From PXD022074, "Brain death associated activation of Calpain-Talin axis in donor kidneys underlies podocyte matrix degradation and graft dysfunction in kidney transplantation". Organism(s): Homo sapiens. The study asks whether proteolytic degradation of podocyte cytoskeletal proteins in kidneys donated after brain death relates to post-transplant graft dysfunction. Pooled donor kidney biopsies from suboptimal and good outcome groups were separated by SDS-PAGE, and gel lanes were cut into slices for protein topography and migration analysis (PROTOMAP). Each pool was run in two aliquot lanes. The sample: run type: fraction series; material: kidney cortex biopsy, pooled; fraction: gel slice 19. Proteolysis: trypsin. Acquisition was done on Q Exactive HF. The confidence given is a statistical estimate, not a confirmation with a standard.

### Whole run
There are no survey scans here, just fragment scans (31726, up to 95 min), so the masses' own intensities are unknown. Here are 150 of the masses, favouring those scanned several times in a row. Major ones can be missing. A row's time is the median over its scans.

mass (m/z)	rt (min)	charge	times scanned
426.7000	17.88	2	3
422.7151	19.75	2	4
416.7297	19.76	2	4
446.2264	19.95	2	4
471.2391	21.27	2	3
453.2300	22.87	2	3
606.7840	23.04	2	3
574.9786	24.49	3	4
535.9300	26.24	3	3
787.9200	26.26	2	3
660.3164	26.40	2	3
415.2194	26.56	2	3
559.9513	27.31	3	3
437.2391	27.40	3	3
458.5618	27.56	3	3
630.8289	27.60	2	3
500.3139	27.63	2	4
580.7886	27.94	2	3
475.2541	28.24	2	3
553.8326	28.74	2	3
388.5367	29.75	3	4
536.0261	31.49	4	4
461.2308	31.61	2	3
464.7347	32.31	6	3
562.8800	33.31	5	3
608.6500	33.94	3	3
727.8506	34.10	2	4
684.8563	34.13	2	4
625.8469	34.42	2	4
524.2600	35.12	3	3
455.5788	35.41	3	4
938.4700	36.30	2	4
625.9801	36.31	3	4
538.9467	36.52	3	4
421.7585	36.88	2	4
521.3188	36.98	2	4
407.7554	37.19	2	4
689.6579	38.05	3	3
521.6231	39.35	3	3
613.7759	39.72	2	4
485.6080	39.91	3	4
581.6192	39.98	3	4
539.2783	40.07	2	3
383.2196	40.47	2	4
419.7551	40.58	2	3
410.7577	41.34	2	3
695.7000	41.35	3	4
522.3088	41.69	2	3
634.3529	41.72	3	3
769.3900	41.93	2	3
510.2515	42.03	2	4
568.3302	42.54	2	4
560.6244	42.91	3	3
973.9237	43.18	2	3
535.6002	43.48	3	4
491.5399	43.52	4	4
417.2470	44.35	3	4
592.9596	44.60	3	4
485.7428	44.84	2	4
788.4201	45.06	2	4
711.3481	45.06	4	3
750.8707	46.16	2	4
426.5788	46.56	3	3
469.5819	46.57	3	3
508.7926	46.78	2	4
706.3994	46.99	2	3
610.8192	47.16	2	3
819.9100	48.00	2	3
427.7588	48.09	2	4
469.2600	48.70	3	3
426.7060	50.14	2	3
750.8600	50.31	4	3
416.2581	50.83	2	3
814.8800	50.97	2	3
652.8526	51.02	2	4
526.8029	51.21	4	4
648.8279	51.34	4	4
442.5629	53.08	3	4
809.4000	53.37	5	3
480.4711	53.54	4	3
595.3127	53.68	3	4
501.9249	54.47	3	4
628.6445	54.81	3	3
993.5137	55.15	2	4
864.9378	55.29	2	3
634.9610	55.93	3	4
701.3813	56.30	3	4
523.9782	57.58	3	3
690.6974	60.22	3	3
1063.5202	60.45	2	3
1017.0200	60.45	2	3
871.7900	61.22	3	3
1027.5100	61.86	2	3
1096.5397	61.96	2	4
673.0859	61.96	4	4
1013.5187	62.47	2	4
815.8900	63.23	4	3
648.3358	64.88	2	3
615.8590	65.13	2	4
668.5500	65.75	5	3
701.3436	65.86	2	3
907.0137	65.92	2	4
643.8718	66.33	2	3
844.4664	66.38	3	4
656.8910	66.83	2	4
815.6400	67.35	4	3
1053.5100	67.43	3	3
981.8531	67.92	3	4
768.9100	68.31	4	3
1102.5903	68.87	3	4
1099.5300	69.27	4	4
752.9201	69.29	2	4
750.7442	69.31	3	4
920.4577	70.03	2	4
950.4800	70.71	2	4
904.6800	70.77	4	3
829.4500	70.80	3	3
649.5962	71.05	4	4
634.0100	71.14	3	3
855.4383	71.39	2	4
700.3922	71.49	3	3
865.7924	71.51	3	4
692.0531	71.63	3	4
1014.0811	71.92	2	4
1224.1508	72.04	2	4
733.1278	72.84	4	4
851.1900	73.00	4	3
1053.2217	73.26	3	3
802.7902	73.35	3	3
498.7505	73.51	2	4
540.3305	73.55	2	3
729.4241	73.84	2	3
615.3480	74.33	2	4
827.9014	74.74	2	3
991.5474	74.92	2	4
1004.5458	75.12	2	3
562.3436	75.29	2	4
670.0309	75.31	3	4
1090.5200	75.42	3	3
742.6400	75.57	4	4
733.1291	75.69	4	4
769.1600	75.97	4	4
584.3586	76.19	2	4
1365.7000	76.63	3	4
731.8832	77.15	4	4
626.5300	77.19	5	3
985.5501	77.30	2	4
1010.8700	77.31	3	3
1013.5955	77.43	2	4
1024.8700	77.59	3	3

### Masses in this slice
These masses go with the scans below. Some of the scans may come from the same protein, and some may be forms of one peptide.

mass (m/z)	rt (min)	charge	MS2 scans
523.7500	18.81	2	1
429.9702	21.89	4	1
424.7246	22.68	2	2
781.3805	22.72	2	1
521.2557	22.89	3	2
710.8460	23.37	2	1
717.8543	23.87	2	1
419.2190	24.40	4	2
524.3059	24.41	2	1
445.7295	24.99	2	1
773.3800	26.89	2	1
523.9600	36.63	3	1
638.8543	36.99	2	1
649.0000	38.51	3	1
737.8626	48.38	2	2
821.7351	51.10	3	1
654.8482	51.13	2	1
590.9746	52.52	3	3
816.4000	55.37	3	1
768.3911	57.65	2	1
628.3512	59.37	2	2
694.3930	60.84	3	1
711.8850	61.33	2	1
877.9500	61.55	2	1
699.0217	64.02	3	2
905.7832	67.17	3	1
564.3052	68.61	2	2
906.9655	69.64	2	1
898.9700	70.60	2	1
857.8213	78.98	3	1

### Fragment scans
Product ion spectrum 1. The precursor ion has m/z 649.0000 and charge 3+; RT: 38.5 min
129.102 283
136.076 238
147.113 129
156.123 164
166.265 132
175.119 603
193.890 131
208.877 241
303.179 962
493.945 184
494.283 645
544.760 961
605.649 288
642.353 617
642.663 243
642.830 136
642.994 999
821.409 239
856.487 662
Peak annotations:
| m/z | ion |
|---|---|
| 136.076 | imm Y |
| 175.119 | y1 |
| 303.179 | y2 |
| 544.760 | b9²⁺ |
| 642.353 | y5 |
| 642.663 | parent-H2O³⁺ |
| 642.830 | b11-H2O²⁺ |
| 642.994 | parent-NH3³⁺ |
| 821.409 | b14²⁺ |
| 856.487 | y7 |
Rank 1: EGYDRRPVDITPLEQR with an M+1 precursor 0.85; else none of these 0.15
Source protein: Coiled-coil domain-containing protein 90B, mitochondrial (CCDC90B, Q9GZT6)

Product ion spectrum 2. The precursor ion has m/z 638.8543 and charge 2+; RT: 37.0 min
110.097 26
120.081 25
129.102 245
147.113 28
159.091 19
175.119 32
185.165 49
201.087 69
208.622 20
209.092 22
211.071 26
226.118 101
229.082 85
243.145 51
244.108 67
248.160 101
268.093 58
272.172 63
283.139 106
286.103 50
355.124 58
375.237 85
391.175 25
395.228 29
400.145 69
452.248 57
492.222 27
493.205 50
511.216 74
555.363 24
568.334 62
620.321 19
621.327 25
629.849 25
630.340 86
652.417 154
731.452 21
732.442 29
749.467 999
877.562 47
Peak annotations:
| m/z | ion |
|---|---|
| 175.119 | y1 |
| 201.087 | a2 |
| 211.071 | b2-H2O |
| 229.082 | b2 |
| 243.145 | internal NK |
| 268.093 | b3-H2O |
| 272.172 | y2 |
| 286.103 | b3 |
| 375.237 | y7²⁺ |
| 400.145 | b4 |
| 511.216 | b5-NH3 |
| 555.363 | y5 |
| 568.334 | y11²⁺ |
| 629.849 | parent-H2O²⁺ |
| 630.340 | parent-NH3²⁺ |
| 652.417 | y6 |
| 732.442 | y7-NH3 |
| 749.467 | y7 |
| 877.562 | y8 |
Rank 1: (+26.02)-DSGNKPPGLLPR 0.90
Source protein: Glutathione S-transferase kappa 1 (GSTK1, Q9Y2Q3)

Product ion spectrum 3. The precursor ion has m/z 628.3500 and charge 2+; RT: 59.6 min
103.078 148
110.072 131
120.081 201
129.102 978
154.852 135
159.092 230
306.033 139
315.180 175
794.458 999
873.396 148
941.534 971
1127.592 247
Peak annotations:
| m/z | ion |
|---|---|
| 120.081 | imm F |
| 159.092 | imm W |
| 315.180 | b2 |
| 794.458 | y6 |
| 941.534 | y7 |
| 1127.592 | y8 |
Rank 1: KWFPYFLVR 0.90
Source protein: Thiol S-methyltransferase TMT1A (TMT1A, Q9H8H3)

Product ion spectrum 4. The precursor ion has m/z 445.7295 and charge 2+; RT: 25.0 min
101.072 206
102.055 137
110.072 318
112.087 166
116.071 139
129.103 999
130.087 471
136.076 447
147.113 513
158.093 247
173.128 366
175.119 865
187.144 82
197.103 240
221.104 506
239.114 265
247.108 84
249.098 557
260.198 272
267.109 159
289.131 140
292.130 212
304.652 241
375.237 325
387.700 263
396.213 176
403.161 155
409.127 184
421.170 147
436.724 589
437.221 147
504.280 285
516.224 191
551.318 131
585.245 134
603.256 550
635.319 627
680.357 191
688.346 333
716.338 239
Peak annotations:
| m/z | ion |
|---|---|
| 102.055 | imm E |
| 112.087 | imm R-NH3 |
| 158.093 | y1-NH3 |
| 175.119 | y1 |
| 239.114 | b2-NH3 |
| 375.237 | y3 |
| 387.700 | y6-NH3²⁺ |
| 396.213 | y6²⁺ |
| 436.724 | parent-H2O²⁺ |
| 437.221 | parent-NH3²⁺ |
| 504.280 | y4 |
| 516.224 | b4 |
| 585.245 | b5-H2O |
| 603.256 | b5 |
| 635.319 | y5 |
| 688.346 | a6 |
| 716.338 | b6 |
Rank 1: (+42.01)-GRMESIR 0.80; else none of these 0.20
Source protein: Glutathione S-transferase A2 (GSTA2, P09210), if the peptide is right

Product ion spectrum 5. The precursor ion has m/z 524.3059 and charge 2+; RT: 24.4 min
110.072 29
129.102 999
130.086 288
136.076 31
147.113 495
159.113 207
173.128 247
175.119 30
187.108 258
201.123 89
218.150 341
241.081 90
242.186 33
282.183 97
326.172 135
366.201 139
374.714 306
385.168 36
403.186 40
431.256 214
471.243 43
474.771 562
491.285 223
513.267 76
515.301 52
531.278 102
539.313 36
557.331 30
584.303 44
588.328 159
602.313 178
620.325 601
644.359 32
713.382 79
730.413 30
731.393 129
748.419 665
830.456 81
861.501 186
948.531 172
Peak annotations:
| m/z | ion |
|---|---|
| 129.102 | y1-H2O |
| 130.086 | y1-NH3 |
| 147.113 | y1 |
| 159.113 | a2 |
| 187.108 | b2 |
| 201.123 | y2-NH3 |
| 218.150 | y2 |
| 242.186 | internal IK |
| 282.183 | b3-H2O |
| 366.201 | b7²⁺ |
| 374.714 | y7²⁺ |
| 431.256 | y8²⁺ |
| 474.771 | y9²⁺ |
| 491.285 | y5 |
| 515.301 | parent-H2O²⁺ |
| 539.313 | b5-H2O |
| 557.331 | b5 |
| 602.313 | y6-H2O |
| 620.325 | y6 |
| 644.359 | b6 |
| 713.382 | b7-H2O |
| 730.413 | y7-H2O |
| 731.393 | b7 |
| 748.419 | y7 |
| 830.456 | b8 |
| 861.501 | y8 |
| 948.531 | y9 |
Rank 1: VSIKESSVAK 0.99
Source protein: MOB-like protein phocein (MOB4, Q9Y3A3)

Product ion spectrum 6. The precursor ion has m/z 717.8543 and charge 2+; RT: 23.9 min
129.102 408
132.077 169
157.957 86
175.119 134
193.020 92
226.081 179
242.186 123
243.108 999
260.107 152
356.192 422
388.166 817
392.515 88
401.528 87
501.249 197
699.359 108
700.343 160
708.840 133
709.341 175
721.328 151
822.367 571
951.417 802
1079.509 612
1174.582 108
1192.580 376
Peak annotations:
| m/z | ion |
|---|---|
| 175.119 | y1 |
| 226.081 | b2-NH3 |
| 242.186 | internal LK |
| 243.108 | b2 |
| 356.192 | b3 |
| 708.840 | parent-H2O²⁺ |
| 709.341 | parent-NH3²⁺ |
| 721.328 | y6 |
| 822.367 | y7 |
| 951.417 | y8 |
| 1079.509 | y9 |
| 1174.582 | y10-H2O |
| 1192.580 | y10 |
Rank 1: NQLKETTE(+14.02)AAC(+57.02)R 0.85; else none of these 0.15
Source protein: Glutathione S-transferase kappa 1 (GSTK1, Q9Y2Q3)

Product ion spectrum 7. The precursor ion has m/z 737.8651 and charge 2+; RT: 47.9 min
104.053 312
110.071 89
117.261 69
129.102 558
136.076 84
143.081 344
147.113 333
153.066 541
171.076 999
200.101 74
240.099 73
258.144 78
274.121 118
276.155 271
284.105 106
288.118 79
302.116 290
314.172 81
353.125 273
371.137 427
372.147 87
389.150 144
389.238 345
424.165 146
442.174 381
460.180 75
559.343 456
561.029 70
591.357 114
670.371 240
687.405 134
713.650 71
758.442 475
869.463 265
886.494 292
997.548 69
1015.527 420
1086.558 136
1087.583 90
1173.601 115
Peak annotations:
| m/z | ion |
|---|---|
| 104.053 | imm M |
| 129.102 | y1-H2O |
| 143.081 | a2 |
| 147.113 | y1 |
| 153.066 | b2-H2O |
| 171.076 | b2 |
| 200.101 | internal QA |
| 258.144 | y2-H2O |
| 274.121 | a3 |
| 276.155 | y2 |
| 284.105 | b3-H2O |
| 288.118 | internal SAE |
| 302.116 | b3 |
| 371.137 | b4-H2O |
| 389.150 | b4 |
| 389.238 | y3 |
| 442.174 | b5-H2O |
| 460.180 | b5 |
| 559.343 | y5 |
| 670.371 | y6-NH3 |
| 687.405 | y6 |
| 758.442 | y7 |
| 869.463 | y8-NH3 |
| 886.494 | y8 |
| 997.548 | y9-H2O |
| 1015.527 | y9 |
| 1086.558 | y10 |
| 1173.601 | y11 |
Rank 1: (+42.01)-AGMSAEQAQGLLEK 0.90
Source protein: Glutathione S-transferase kappa 1 (GSTK1, Q9Y2Q3)

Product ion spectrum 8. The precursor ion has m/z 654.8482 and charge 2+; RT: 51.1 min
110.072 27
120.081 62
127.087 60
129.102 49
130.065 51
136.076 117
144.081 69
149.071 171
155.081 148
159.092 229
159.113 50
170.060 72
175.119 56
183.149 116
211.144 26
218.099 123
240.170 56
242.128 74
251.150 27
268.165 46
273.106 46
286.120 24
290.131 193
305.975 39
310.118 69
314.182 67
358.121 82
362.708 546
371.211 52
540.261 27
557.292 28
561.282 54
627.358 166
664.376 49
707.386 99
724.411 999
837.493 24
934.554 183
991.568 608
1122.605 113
Peak annotations:
| m/z | ion |
|---|---|
| 127.087 | internal GP-CO |
| 155.081 | internal GP |
| 159.092 | imm W |
| 175.119 | y1 |
| 183.149 | internal PI-CO |
| 211.144 | internal PI |
| 268.165 | internal GPI |
| 286.120 | internal MGP |
| 290.131 | a2 |
| 314.182 | y6²⁺ |
| 362.708 | y7²⁺ |
| 627.358 | y6 |
| 707.386 | y7-NH3 |
| 724.411 | y7 |
| 837.493 | y8 |
| 934.554 | y9 |
| 991.568 | y10 |
| 1122.605 | y11 |
Rank 1: WMGPIPPAVNAR 0.99
Source protein: Glutathione S-transferase kappa 1 (GSTK1, Q9Y2Q3)

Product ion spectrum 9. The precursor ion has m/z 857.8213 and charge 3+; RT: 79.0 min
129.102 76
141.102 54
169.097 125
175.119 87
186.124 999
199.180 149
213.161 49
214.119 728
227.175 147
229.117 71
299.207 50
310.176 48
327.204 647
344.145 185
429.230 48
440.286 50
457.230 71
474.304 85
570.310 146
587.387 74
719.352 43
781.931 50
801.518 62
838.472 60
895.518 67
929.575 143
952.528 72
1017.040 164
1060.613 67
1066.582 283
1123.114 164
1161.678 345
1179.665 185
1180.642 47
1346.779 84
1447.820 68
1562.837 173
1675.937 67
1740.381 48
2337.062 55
Peak annotations:
| m/z | ion |
|---|---|
| 175.119 | y1 |
| 186.124 | a2 |
| 199.180 | internal LI-CO |
| 213.161 | internal VL |
| 214.119 | b2 |
| 227.175 | internal LI |
| 229.117 | internal VE |
| 299.207 | a3 |
| 310.176 | b3-NH3 |
| 327.204 | b3 |
| 344.145 | internal VED |
| 440.286 | b4 |
| 457.230 | internal IVED |
| 474.304 | y4 |
| 587.387 | y5 |
| 781.931 | y14²⁺ |
| 801.518 | y7 |
| 838.472 | y15²⁺ |
| 929.575 | y8 |
| 952.528 | y17²⁺ |
| 1017.040 | y18²⁺ |
| 1060.613 | y9 |
| 1066.582 | y19²⁺ |
| 1123.114 | y20²⁺ |
| 1161.678 | y10 |
| 1179.665 | y21²⁺ |
| 1346.779 | y12 |
| 1447.820 | y13 |
| 1562.837 | y14 |
| 1675.937 | y15 |
Rank 1: NVLIVEDIIDTGKTMQTLLSLVR 0.99
Source protein: Hypoxanthine-guanine phosphoribosyltransferase (HPRT1, P00492)

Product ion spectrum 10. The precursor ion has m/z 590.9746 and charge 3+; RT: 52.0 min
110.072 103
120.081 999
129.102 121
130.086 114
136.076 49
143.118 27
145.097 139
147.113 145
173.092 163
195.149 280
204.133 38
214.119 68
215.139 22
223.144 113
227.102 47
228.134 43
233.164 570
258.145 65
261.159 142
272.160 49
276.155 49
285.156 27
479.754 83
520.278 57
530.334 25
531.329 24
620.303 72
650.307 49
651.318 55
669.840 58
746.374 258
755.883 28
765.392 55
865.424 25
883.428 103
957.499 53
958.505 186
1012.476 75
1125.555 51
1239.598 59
Peak annotations:
| m/z | ion |
|---|---|
| 110.072 | imm H |
| 120.081 | imm F |
| 129.102 | y1-H2O |
| 130.086 | y1-NH3 |
| 145.097 | internal TA-CO |
| 147.113 | y1 |
| 173.092 | internal TA |
| 214.119 | internal VN |
| 215.139 | internal LT |
| 227.102 | internal PE |
| 228.134 | internal NL |
| 233.164 | a2 |
| 258.145 | y2-H2O |
| 261.159 | b2 |
| 272.160 | internal TAV |
| 276.155 | y2 |
| 285.156 | internal AVN |
| 520.278 | y4 |
| 620.303 | y10²⁺ |
| 669.840 | y11²⁺ |
| 746.374 | y6 |
| 755.883 | y13²⁺ |
| 865.424 | y7-H2O |
| 883.428 | y7 |
| 1012.476 | y8 |
| 1125.555 | y9 |
| 1239.598 | y10 |
Rank 1: FLTAVNLEHPEMLEK 0.99
Source protein: Glutathione S-transferase kappa 1 (GSTK1, Q9Y2Q3)

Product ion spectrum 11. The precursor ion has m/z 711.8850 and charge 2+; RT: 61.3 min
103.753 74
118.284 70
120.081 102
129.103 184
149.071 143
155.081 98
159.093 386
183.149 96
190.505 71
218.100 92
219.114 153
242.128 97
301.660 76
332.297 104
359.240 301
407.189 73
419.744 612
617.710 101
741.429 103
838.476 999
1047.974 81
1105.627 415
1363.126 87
Relative to scan 8, the neutral mass is about 114.07 Da heavier. Moved by the same mass, divided by the ion's charge: that scan's y6 to 741.429 (y7 here), y7 to 838.476 (y8 here), y7²⁺ to 419.744 (y8²⁺ here), y10 to 1105.627 (y11 here).
Peak annotations:
| m/z | ion |
|---|---|
| 155.081 | internal GP |
| 159.093 | imm W |
| 359.240 | y3 |
| 419.744 | y8²⁺ |
| 741.429 | y7 |
| 838.476 | y8 |
| 1105.627 | y11 |
Rank 1: WMGPIPPAVN(+0.98)ARL 0.80; else none of these 0.20
Source protein: Glutathione S-transferase kappa 1 (GSTK1, Q9Y2Q3), if the peptide is right

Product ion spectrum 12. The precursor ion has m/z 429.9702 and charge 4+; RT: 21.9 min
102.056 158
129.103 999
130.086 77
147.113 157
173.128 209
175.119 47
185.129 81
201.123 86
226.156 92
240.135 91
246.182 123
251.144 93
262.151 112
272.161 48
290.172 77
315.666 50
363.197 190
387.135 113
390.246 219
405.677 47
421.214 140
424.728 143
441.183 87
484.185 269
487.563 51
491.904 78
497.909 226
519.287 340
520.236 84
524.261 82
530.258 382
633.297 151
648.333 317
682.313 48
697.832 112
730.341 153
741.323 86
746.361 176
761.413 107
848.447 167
Peak annotations: none made
Rank 1: no confident match

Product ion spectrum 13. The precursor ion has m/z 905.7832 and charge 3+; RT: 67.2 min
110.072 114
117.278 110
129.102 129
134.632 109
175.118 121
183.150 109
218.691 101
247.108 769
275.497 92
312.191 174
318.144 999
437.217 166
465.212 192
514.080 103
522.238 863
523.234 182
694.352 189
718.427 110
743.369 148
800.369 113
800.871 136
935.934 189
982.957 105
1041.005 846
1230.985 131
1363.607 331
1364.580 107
Peak annotations:
| m/z | ion |
|---|---|
| 110.072 | imm H |
| 175.118 | y1 |
| 247.108 | b2 |
| 312.191 | internal PIT |
| 318.144 | b3 |
| 437.217 | a4 |
| 465.212 | b4 |
| 522.238 | b5 |
| 694.352 | y6 |
| 800.369 | y14²⁺ |
| 800.871 | y14²⁺ iso1 |
| 935.934 | y17²⁺ |
| 1041.005 | y19²⁺ |
| 1363.607 | y12 |
Rank 1: (+26.02)-YGAFGLPITVAHVDGQTHMLFGSDR 0.40; else none of these 0.60
Source protein: Glutathione S-transferase kappa 1 (GSTK1, Q9Y2Q3), if the peptide is right

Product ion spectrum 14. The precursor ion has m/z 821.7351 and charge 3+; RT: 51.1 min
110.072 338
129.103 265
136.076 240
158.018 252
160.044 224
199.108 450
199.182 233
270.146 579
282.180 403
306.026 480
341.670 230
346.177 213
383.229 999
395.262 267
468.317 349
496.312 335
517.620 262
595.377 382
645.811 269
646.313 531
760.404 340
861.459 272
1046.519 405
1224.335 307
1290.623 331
Peak annotations:
| m/z | ion |
|---|---|
| 110.072 | imm H |
| 129.103 | y1-H2O |
| 136.076 | imm Y |
| 199.108 | b2 |
| 270.146 | b3 |
| 282.180 | internal PAL |
| 383.229 | b4 |
| 395.262 | internal PALI |
| 468.317 | a5 |
| 496.312 | b5 |
| 595.377 | b6 |
| 645.811 | y11²⁺ |
| 760.404 | y6 |
| 861.459 | y7 |
| 1046.519 | y9 |
| 1290.623 | y11 |
Rank 1: TPALIVYGDQDPM(+15.99)GQTSFEHLK 0.90
Source protein: Putative protein-lysine deacylase ABHD14B (ABHD14B, Q96IU4)

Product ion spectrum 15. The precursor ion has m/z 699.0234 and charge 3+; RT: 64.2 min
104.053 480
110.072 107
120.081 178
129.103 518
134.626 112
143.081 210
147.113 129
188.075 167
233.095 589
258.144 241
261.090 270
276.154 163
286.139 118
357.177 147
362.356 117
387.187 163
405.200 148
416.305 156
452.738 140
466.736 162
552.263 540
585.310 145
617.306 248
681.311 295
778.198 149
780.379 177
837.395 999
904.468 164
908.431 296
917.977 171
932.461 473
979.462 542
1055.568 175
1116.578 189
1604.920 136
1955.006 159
Peak annotations:
| m/z | ion |
|---|---|
| 104.053 | imm M |
| 120.081 | imm F |
| 129.103 | y1-H2O |
| 143.081 | internal AA |
| 147.113 | y1 |
| 233.095 | a2 |
| 258.144 | y2-H2O |
| 261.090 | b2 |
| 276.154 | y2 |
| 286.139 | internal GVE |
| 357.177 | internal AGVE |
| 387.187 | y3-H2O |
| 405.200 | y3 |
| 466.736 | b7²⁺ |
| 552.263 | y4 |
| 585.310 | b10-H2O²⁺ |
| 617.306 | b5 |
| 681.311 | y5 |
| 780.379 | y6 |
| 837.395 | y7 |
| 904.468 | a7 |
| 908.431 | y8 |
| 917.977 | y16²⁺ |
| 932.461 | b7 |
| 979.462 | y9 |
| 1116.578 | b9 |
Rank 1: MESIRW(+15.99)LLAAAGVEFEEK 0.85; else M(+15.99)ESIRWLLAAAGVEFEEK 0.10
These differ only in where the modification sits.
Source protein: Glutathione S-transferase A2 (GSTA2, P09210)

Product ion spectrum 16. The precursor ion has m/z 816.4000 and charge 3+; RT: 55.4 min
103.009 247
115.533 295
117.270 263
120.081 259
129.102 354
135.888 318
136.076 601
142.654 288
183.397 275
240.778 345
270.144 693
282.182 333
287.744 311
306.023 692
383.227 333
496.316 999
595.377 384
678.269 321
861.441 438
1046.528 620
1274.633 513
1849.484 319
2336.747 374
Relative to scan 14, this peptide measures about 16.01 Da lighter. The peaks in common include that scan's b3, b4, b5, b6, y7 and y9. Moved by the same mass: that scan's y11 to 1274.633.
Peak annotations:
| m/z | ion |
|---|---|
| 120.081 | imm F |
| 129.102 | y1-H2O |
| 136.076 | imm Y |
| 270.144 | b3 |
| 282.182 | internal PAL |
| 383.227 | b4 |
| 496.316 | b5 |
| 595.377 | b6 |
| 861.441 | y7 |
| 1046.528 | y9 |
| 1274.633 | y11 |
Rank 1: TPALIVYGDQDPMGQTSFEHLK 0.90
Source protein: Putative protein-lysine deacylase ABHD14B (ABHD14B, Q96IU4)

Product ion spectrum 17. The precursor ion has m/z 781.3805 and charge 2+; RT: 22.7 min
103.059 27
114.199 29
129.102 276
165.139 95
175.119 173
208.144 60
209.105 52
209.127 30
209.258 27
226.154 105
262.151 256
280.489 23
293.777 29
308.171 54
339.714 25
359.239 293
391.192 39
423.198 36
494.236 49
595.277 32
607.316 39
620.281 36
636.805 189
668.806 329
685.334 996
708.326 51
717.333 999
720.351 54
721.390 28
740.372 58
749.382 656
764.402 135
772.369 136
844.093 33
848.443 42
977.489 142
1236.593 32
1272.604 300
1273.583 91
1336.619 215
Peak annotations:
| m/z | ion |
|---|---|
| 175.119 | y1 |
| 208.144 | b2-H2O |
| 209.127 | b2-NH3 |
| 226.154 | b2 |
| 262.151 | y2 |
| 391.192 | y3 |
| 620.281 | y10²⁺ |
| 636.805 | y11-CH4SO²⁺ |
| 668.806 | y11²⁺ |
| 685.334 | y12-CH4SO²⁺ |
| 708.326 | y12-H2O²⁺ |
| 717.333 | y12²⁺ |
| 720.351 | y6 |
| 749.382 | parent-CH4SO²⁺ |
| 772.369 | parent-H2O²⁺ |
| 848.443 | y7 |
| 977.489 | y8 |
| 1272.604 | y11-CH4SO |
| 1336.619 | y11 |
Rank 1: KPPM(+15.99)DEKSLEESR 0.99
Source protein: Glutathione S-transferase A2 (GSTA2, P09210)

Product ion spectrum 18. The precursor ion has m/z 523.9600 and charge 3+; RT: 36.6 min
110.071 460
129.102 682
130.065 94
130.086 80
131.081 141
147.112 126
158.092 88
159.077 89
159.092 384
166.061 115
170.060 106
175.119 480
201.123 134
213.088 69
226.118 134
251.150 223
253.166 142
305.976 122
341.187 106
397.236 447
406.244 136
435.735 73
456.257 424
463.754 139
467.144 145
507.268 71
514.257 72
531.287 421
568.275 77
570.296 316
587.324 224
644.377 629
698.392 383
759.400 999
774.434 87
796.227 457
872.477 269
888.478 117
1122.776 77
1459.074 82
Peak annotations:
| m/z | ion |
|---|---|
| 158.092 | y1-NH3 |
| 175.119 | y1 |
| 253.166 | b2-NH3 |
| 341.187 | b6-NH3²⁺ |
| 397.236 | b7-H2O²⁺ |
| 406.244 | b7²⁺ |
| 456.257 | b4 |
| 463.754 | b8²⁺ |
| 514.257 | y4-NH3 |
| 531.287 | y4 |
| 570.296 | b5 |
| 644.377 | y5 |
| 698.392 | b6 |
| 759.400 | y6 |
| 872.477 | y7 |
Rank 1: IRADNKLDINLER 0.99
Source protein: Coiled-coil domain-containing protein 90B, mitochondrial (CCDC90B, Q9GZT6)

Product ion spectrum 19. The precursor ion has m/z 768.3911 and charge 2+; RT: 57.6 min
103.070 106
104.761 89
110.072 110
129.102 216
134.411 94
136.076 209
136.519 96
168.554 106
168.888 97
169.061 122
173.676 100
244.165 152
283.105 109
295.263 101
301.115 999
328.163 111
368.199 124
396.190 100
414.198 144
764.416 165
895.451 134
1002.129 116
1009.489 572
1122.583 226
Peak annotations:
| m/z | ion |
|---|---|
| 129.102 | y1-H2O |
| 136.076 | imm Y |
| 283.105 | b3-H2O |
| 301.115 | b3 |
| 396.190 | b4-H2O |
| 414.198 | b4 |
| 1009.489 | y9 |
| 1122.583 | y10 |
Rank 1: DGQLLPSSNYSNIK 0.60; else none of these 0.40
Source protein: Neural cell adhesion molecule 1 (NCAM1, P13591), if the peptide is right

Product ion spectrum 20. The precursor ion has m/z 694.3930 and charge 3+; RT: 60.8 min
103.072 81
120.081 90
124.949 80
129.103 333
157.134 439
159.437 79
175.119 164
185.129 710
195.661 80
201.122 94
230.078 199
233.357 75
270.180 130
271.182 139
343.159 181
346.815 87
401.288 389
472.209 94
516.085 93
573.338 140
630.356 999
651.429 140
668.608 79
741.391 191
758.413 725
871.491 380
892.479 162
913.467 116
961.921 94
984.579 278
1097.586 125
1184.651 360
Peak annotations:
| m/z | ion |
|---|---|
| 157.134 | a2 |
| 175.119 | y1 |
| 185.129 | b2 |
| 230.078 | internal DN |
| 343.159 | internal IDN |
| 401.288 | y3 |
| 573.338 | y5 |
| 630.356 | y6 |
| 741.391 | y7-NH3 |
| 758.413 | y7 |
| 871.491 | y8 |
| 892.479 | y16²⁺ |
| 984.579 | y9 |
| 1097.586 | b10 |
| 1184.651 | y11 |
Rank 1: IAIDNLEKAELLQGGDLLR 0.99
Source protein: Vesicle transport protein SEC20 (BNIP1, Q12981)

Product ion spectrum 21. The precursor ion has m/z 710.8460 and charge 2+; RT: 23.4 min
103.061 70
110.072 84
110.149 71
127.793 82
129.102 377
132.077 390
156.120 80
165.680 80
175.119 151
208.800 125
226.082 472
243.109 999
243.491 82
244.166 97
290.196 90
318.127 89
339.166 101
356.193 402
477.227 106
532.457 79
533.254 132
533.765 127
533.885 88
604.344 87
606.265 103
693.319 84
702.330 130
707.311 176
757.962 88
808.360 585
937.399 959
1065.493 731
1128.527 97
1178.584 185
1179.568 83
Against scan 6, this peptide measures about 14.02 Da lighter. Shared peaks include that scan's b2, b3 and y1. Shifted by that mass: scan 6's y6 to 707.311, y7 to 808.360, y8 to 937.399, y9 to 1065.493, y10 to 1178.584.
Peak annotations:
| m/z | ion |
|---|---|
| 175.119 | y1 |
| 226.082 | b2-NH3 |
| 243.109 | b2 |
| 318.127 | y2-NH3 |
| 339.166 | b3-NH3 |
| 356.193 | b3 |
| 477.227 | y4 |
| 533.254 | y9²⁺ |
| 606.265 | y5 |
| 702.330 | parent-NH3²⁺ |
| 707.311 | y6 |
| 808.360 | y7 |
| 937.399 | y8 |
| 1065.493 | y9 |
| 1178.584 | y10 |
Rank 1: NQLKETTEAAC(+57.02)R 0.99
Source protein: Glutathione S-transferase kappa 1 (GSTK1, Q9Y2Q3)

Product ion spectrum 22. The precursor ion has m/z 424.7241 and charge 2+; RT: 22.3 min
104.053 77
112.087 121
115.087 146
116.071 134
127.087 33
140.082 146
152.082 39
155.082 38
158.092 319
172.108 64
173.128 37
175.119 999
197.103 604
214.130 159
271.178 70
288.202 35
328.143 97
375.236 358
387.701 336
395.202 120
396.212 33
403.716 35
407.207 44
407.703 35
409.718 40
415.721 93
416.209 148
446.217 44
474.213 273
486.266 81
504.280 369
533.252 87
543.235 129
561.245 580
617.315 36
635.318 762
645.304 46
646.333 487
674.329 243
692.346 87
Peak annotations:
| m/z | ion |
|---|---|
| 104.053 | imm M |
| 112.087 | imm R-NH3 |
| 158.092 | y1-NH3 |
| 175.119 | y1 |
| 197.103 | b2-NH3 |
| 214.130 | b2 |
| 271.178 | y2-NH3 |
| 288.202 | y2 |
| 328.143 | b3-NH3 |
| 375.236 | y3 |
| 387.701 | y6-NH3²⁺ |
| 396.212 | y6²⁺ |
| 415.721 | parent-H2O²⁺ |
| 416.209 | parent-NH3²⁺ |
| 446.217 | a4 |
| 474.213 | b4 |
| 486.266 | y4-H2O |
| 504.280 | y4 |
| 533.252 | a5 |
| 543.235 | b5-H2O |
| 561.245 | b5 |
| 635.318 | y5 |
| 646.333 | a6 |
| 674.329 | b6 |
Rank 1: GRMESIR 0.99
Source protein: Glutathione S-transferase A2 (GSTA2, P09210)

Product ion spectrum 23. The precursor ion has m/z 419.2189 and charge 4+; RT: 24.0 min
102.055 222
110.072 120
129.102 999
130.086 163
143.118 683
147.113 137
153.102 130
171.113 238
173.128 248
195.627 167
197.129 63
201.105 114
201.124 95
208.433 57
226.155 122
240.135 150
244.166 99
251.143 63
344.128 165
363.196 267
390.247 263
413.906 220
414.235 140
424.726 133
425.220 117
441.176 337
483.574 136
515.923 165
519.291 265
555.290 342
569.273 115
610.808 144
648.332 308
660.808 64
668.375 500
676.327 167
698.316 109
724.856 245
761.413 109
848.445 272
Against scan 17, the neutral mass is about 112.10 Da heavier. Shared peaks include scan 17's b2. Moved by the same mass, divided by the ion's charge: scan 17's y10²⁺ to 676.327 (y11²⁺ here), y11²⁺ to 724.856 (y12²⁺ here).
Peak annotations:
| m/z | ion |
|---|---|
| 102.055 | imm E |
| 129.102 | y1-H2O |
| 130.086 | y1-NH3 |
| 147.113 | y1 |
| 153.102 | b3-H2O²⁺ |
| 195.627 | y3²⁺ |
| 226.155 | b2 |
| 251.143 | y4-H2O²⁺ |
| 344.128 | internal PMD |
| 390.247 | y3 |
| 424.726 | y7²⁺ |
| 441.176 | internal PPMD |
| 483.574 | y12³⁺ |
| 515.923 | y13³⁺ |
| 519.291 | y4 |
| 569.273 | b5 |
| 610.808 | y10²⁺ |
| 648.332 | y5 |
| 676.327 | y11²⁺ |
| 698.316 | b6 |
| 724.856 | y12²⁺ |
| 761.413 | y6 |
| 848.445 | y7 |
Rank 1: KPPMDEKSLEESRK 0.99
Source protein: Glutathione S-transferase A2 (GSTA2, P09210)

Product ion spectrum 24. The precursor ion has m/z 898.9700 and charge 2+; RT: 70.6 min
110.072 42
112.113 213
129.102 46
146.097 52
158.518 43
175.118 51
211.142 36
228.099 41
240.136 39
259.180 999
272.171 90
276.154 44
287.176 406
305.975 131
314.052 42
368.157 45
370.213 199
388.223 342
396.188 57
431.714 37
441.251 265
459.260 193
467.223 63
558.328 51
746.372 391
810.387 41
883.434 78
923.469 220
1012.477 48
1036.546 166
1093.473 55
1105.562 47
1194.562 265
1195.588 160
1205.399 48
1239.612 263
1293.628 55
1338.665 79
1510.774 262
Relative to scan 10, this peptide measures about 26.02 Da heavier. Shared peaks include that scan's y2, y6, y7, y8 and y10. Shifted by that mass: that scan's b2 to 287.176.
Peak annotations:
| m/z | ion |
|---|---|
| 110.072 | imm H |
| 129.102 | y1-H2O |
| 146.097 | a1 |
| 259.180 | a2 |
| 276.154 | y2 |
| 287.176 | b2 |
| 370.213 | b3-H2O |
| 388.223 | b3 |
| 441.251 | b4-H2O |
| 459.260 | b4 |
| 558.328 | b5 |
| 746.372 | y6 |
| 883.434 | y7 |
| 1012.477 | y8 |
| 1239.612 | y10 |
| 1338.665 | y11 |
| 1510.774 | y13 |
Rank 1: (+26.02)-FLTAVNLEHPEMLEK 0.80; else none of these 0.20
Source protein: Glutathione S-transferase kappa 1 (GSTK1, Q9Y2Q3), if the peptide is right

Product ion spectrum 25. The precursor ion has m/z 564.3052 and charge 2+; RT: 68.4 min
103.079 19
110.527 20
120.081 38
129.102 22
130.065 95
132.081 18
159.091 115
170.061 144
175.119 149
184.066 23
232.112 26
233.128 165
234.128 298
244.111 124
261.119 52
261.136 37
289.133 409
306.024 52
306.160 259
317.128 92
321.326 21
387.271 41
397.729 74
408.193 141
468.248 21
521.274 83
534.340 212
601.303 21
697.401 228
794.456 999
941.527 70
Peak annotations:
| m/z | ion |
|---|---|
| 120.081 | imm F |
| 159.091 | imm W |
| 175.119 | y1 |
| 306.160 | a2 |
| 387.271 | y3 |
| 397.729 | y6²⁺ |
| 408.193 | internal FPY |
| 521.274 | internal PYFL |
| 534.340 | y4 |
| 697.401 | y5 |
| 794.456 | y6 |
| 941.527 | y7 |
Rank 1: WFPYFLVR 0.99
Source protein: Thiol S-methyltransferase TMT1A (TMT1A, Q9H8H3)

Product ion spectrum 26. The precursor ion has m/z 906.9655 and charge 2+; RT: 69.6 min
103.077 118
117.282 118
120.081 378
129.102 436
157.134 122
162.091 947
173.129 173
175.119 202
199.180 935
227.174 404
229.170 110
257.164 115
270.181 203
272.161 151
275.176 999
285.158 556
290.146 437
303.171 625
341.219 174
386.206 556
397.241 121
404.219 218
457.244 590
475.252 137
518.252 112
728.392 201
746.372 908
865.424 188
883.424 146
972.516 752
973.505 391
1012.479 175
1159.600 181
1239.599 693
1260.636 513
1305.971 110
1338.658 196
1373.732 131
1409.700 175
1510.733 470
Against scan 10, this peptide measures about 42.01 Da heavier. Recurring here: scan 10's y6, y7, y8 and y10. Shifted by that mass: that scan's b2 to 303.171.
Peak annotations:
| m/z | ion |
|---|---|
| 120.081 | imm F |
| 129.102 | y1-H2O |
| 162.091 | a1 |
| 272.161 | internal TAV |
| 275.176 | a2 |
| 285.158 | b2-H2O |
| 303.171 | b2 |
| 386.206 | b3-H2O |
| 404.219 | b3 |
| 457.244 | b4-H2O |
| 475.252 | b4 |
| 746.372 | y6 |
| 865.424 | y7-H2O |
| 883.424 | y7 |
| 1012.479 | y8 |
| 1239.599 | y10 |
| 1338.658 | y11 |
| 1409.700 | y12 |
| 1510.733 | y13 |
Rank 1: (+42.01)-FLTAVNLEHPEMLEK 0.80; else none of these 0.20
Source protein: Glutathione S-transferase kappa 1 (GSTK1, Q9Y2Q3), if the peptide is right

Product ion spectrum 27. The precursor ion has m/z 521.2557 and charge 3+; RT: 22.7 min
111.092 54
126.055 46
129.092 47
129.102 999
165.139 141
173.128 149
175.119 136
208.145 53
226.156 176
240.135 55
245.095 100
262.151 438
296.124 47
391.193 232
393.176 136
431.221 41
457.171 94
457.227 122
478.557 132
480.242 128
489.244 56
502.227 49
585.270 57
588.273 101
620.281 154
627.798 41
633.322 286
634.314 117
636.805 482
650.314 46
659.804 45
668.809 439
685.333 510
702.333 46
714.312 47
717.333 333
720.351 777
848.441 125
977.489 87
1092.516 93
The same neutral mass as scan 17, in a different charge state and at about the same time. Recurring here: that scan's y2, y3, y6, y7, y8, y10²⁺, y11²⁺ and y12²⁺.
Peak annotations:
| m/z | ion |
|---|---|
| 175.119 | y1 |
| 208.145 | b2-H2O |
| 226.156 | b2 |
| 245.095 | internal PM(+15.99) |
| 262.151 | y2 |
| 391.193 | y3 |
| 478.557 | y12³⁺ |
| 480.242 | y8-H2O²⁺ |
| 489.244 | y8²⁺ |
| 502.227 | y4-H2O |
| 585.270 | b5 |
| 620.281 | y10²⁺ |
| 633.322 | y5 |
| 636.805 | y11-CH4SO²⁺ |
| 650.314 | b6-CH4SO |
| 659.804 | y11-H2O²⁺ |
| 668.809 | y11²⁺ |
| 685.333 | y12-CH4SO²⁺ |
| 714.312 | b6 |
| 717.333 | y12²⁺ |
| 720.351 | y6 |
| 848.441 | y7 |
| 977.489 | y8 |
| 1092.516 | y9 |
Rank 1: KPPM(+15.99)DEKSLEESR 0.99
Source protein: Glutathione S-transferase A2 (GSTA2, P09210)

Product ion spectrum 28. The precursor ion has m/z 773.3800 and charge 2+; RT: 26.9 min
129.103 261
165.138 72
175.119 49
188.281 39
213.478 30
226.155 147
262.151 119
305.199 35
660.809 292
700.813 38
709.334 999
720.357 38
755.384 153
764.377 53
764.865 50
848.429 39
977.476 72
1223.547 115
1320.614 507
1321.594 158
Against scan 27, this peptide measures about 16.00 Da lighter. Recurring here: that scan's b2, y1, y2, y6 and y8. Moved by the same mass, divided by the ion's charge: that scan's y11²⁺ to 660.809, y12²⁺ to 709.334.
Peak annotations:
| m/z | ion |
|---|---|
| 175.119 | y1 |
| 226.155 | b2 |
| 262.151 | y2 |
| 305.199 | b3-H2O |
| 660.809 | y11²⁺ |
| 700.813 | y12-NH3²⁺ |
| 709.334 | y12²⁺ |
| 720.357 | y6 |
| 764.377 | parent-H2O²⁺ |
| 764.865 | parent-NH3²⁺ |
| 977.476 | y8 |
| 1223.547 | y10 |
| 1320.614 | y11 |
Rank 1: KPPMDEKSLEESR 0.99
Source protein: Glutathione S-transferase A2 (GSTA2, P09210)

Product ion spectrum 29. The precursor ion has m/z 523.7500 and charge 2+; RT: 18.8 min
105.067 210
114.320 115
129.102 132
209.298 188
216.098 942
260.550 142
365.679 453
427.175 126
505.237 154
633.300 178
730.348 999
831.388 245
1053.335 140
Peak annotations:
| m/z | ion |
|---|---|
| 216.098 | b2 |
| 365.679 | y6²⁺ |
| 505.237 | y4 |
| 633.300 | y5 |
| 730.348 | y6 |
| 831.388 | y7 |
Rank 1: SQTPQDTNR 0.90
Source protein: BCL2/adenovirus E1B 19 kDa protein-interacting protein 3 (BNIP3, Q12983)

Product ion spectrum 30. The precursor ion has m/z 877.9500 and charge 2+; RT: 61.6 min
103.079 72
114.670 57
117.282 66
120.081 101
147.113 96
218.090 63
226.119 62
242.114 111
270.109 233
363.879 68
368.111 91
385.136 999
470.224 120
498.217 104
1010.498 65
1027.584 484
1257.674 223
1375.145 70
Peak annotations:
| m/z | ion |
|---|---|
| 147.113 | y1 |
| 226.119 | internal PQ |
| 242.114 | a2 |
| 270.109 | b2 |
| 368.111 | b3-NH3 |
| 385.136 | b3 |
| 470.224 | a4 |
| 498.217 | b4 |
| 1027.584 | y10 |
| 1257.674 | y12 |
Rank 1: (+26.02)-NEDITEPQSILAAAEK 0.35; else none of these 0.65
Source protein: Glutathione S-transferase kappa 1 (GSTK1, Q9Y2Q3), if the peptide is right

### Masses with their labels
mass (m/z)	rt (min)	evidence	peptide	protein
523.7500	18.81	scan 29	SQTPQDTNR	BNIP3
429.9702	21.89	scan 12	no label	-
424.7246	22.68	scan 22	GRMESIR	GSTA2
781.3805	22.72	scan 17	KPPM(+15.99)DEKSLEESR	GSTA2
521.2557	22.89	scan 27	KPPM(+15.99)DEKSLEESR	GSTA2
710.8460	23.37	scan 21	NQLKETTEAAC(+57.02)R	GSTK1
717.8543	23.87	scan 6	NQLKETTE(+14.02)AAC(+57.02)R	GSTK1
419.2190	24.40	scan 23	KPPMDEKSLEESRK	GSTA2
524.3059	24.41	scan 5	VSIKESSVAK	MOB4
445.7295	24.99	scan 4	(+42.01)-GRMESIR (uncertain)	GSTA2, if the peptide is right
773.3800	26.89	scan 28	KPPMDEKSLEESR	GSTA2
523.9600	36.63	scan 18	IRADNKLDINLER	CCDC90B
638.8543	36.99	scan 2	(+26.02)-DSGNKPPGLLPR	GSTK1
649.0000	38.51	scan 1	EGYDRRPVDITPLEQR with an M+1 precursor	CCDC90B
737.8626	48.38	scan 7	(+42.01)-AGMSAEQAQGLLEK	GSTK1
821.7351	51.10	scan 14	TPALIVYGDQDPM(+15.99)GQTSFEHLK	ABHD14B
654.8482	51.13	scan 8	WMGPIPPAVNAR	GSTK1
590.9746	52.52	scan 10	FLTAVNLEHPEMLEK	GSTK1
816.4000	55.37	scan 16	TPALIVYGDQDPMGQTSFEHLK	ABHD14B
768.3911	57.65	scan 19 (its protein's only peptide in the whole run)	DGQLLPSSNYSNIK (uncertain)	NCAM1, if the peptide is right (rests on one peptide)
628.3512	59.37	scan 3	KWFPYFLVR	TMT1A
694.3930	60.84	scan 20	IAIDNLEKAELLQGGDLLR	BNIP1
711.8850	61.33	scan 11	WMGPIPPAVN(+0.98)ARL (uncertain)	GSTK1, if the peptide is right
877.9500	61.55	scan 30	(+26.02)-NEDITEPQSILAAAEK (only a guess)	GSTK1, if the peptide is right
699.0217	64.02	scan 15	MESIRW(+15.99)LLAAAGVEFEEK (site uncertain)	GSTA2
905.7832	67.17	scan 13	(+26.02)-YGAFGLPITVAHVDGQTHMLFGSDR (only a guess)	GSTK1, if the peptide is right
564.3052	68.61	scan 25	WFPYFLVR	TMT1A
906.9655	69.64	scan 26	(+42.01)-FLTAVNLEHPEMLEK (uncertain)	GSTK1, if the peptide is right
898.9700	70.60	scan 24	(+26.02)-FLTAVNLEHPEMLEK (uncertain)	GSTK1, if the peptide is right
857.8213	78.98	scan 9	NVLIVEDIIDTGKTMQTLLSLVR	HPRT1

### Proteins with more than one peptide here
- Scans 1 and 18: 2 peptides of Coiled-coil domain-containing protein 90B, mitochondrial (CCDC90B, Q9GZT6). These scans cover residues 42-57 and 162-174 of its 254 residues.
- Scans 2, 6, 7, 8, 10 and 21: 5 peptides of Glutathione S-transferase kappa 1 (GSTK1, Q9Y2Q3). These scans cover residues 50-61, 102-116, 145-158, 166-177 and 214-225 of its 226 residues. Scans 11, 13, 24, 26 and 30 may belong here too.
- Scans 3 and 25: 2 peptides of Thiol S-methyltransferase TMT1A (TMT1A, Q9H8H3). These scans cover residues 34-42 of its 244 residues.
- Scans 15, 17, 22, 23, 27 and 28: 4 peptides of Glutathione S-transferase A2 (GSTA2, P09210). These scans cover residues 14-33 and 205-218 of its 222 residues. Scan 4 may belong here too.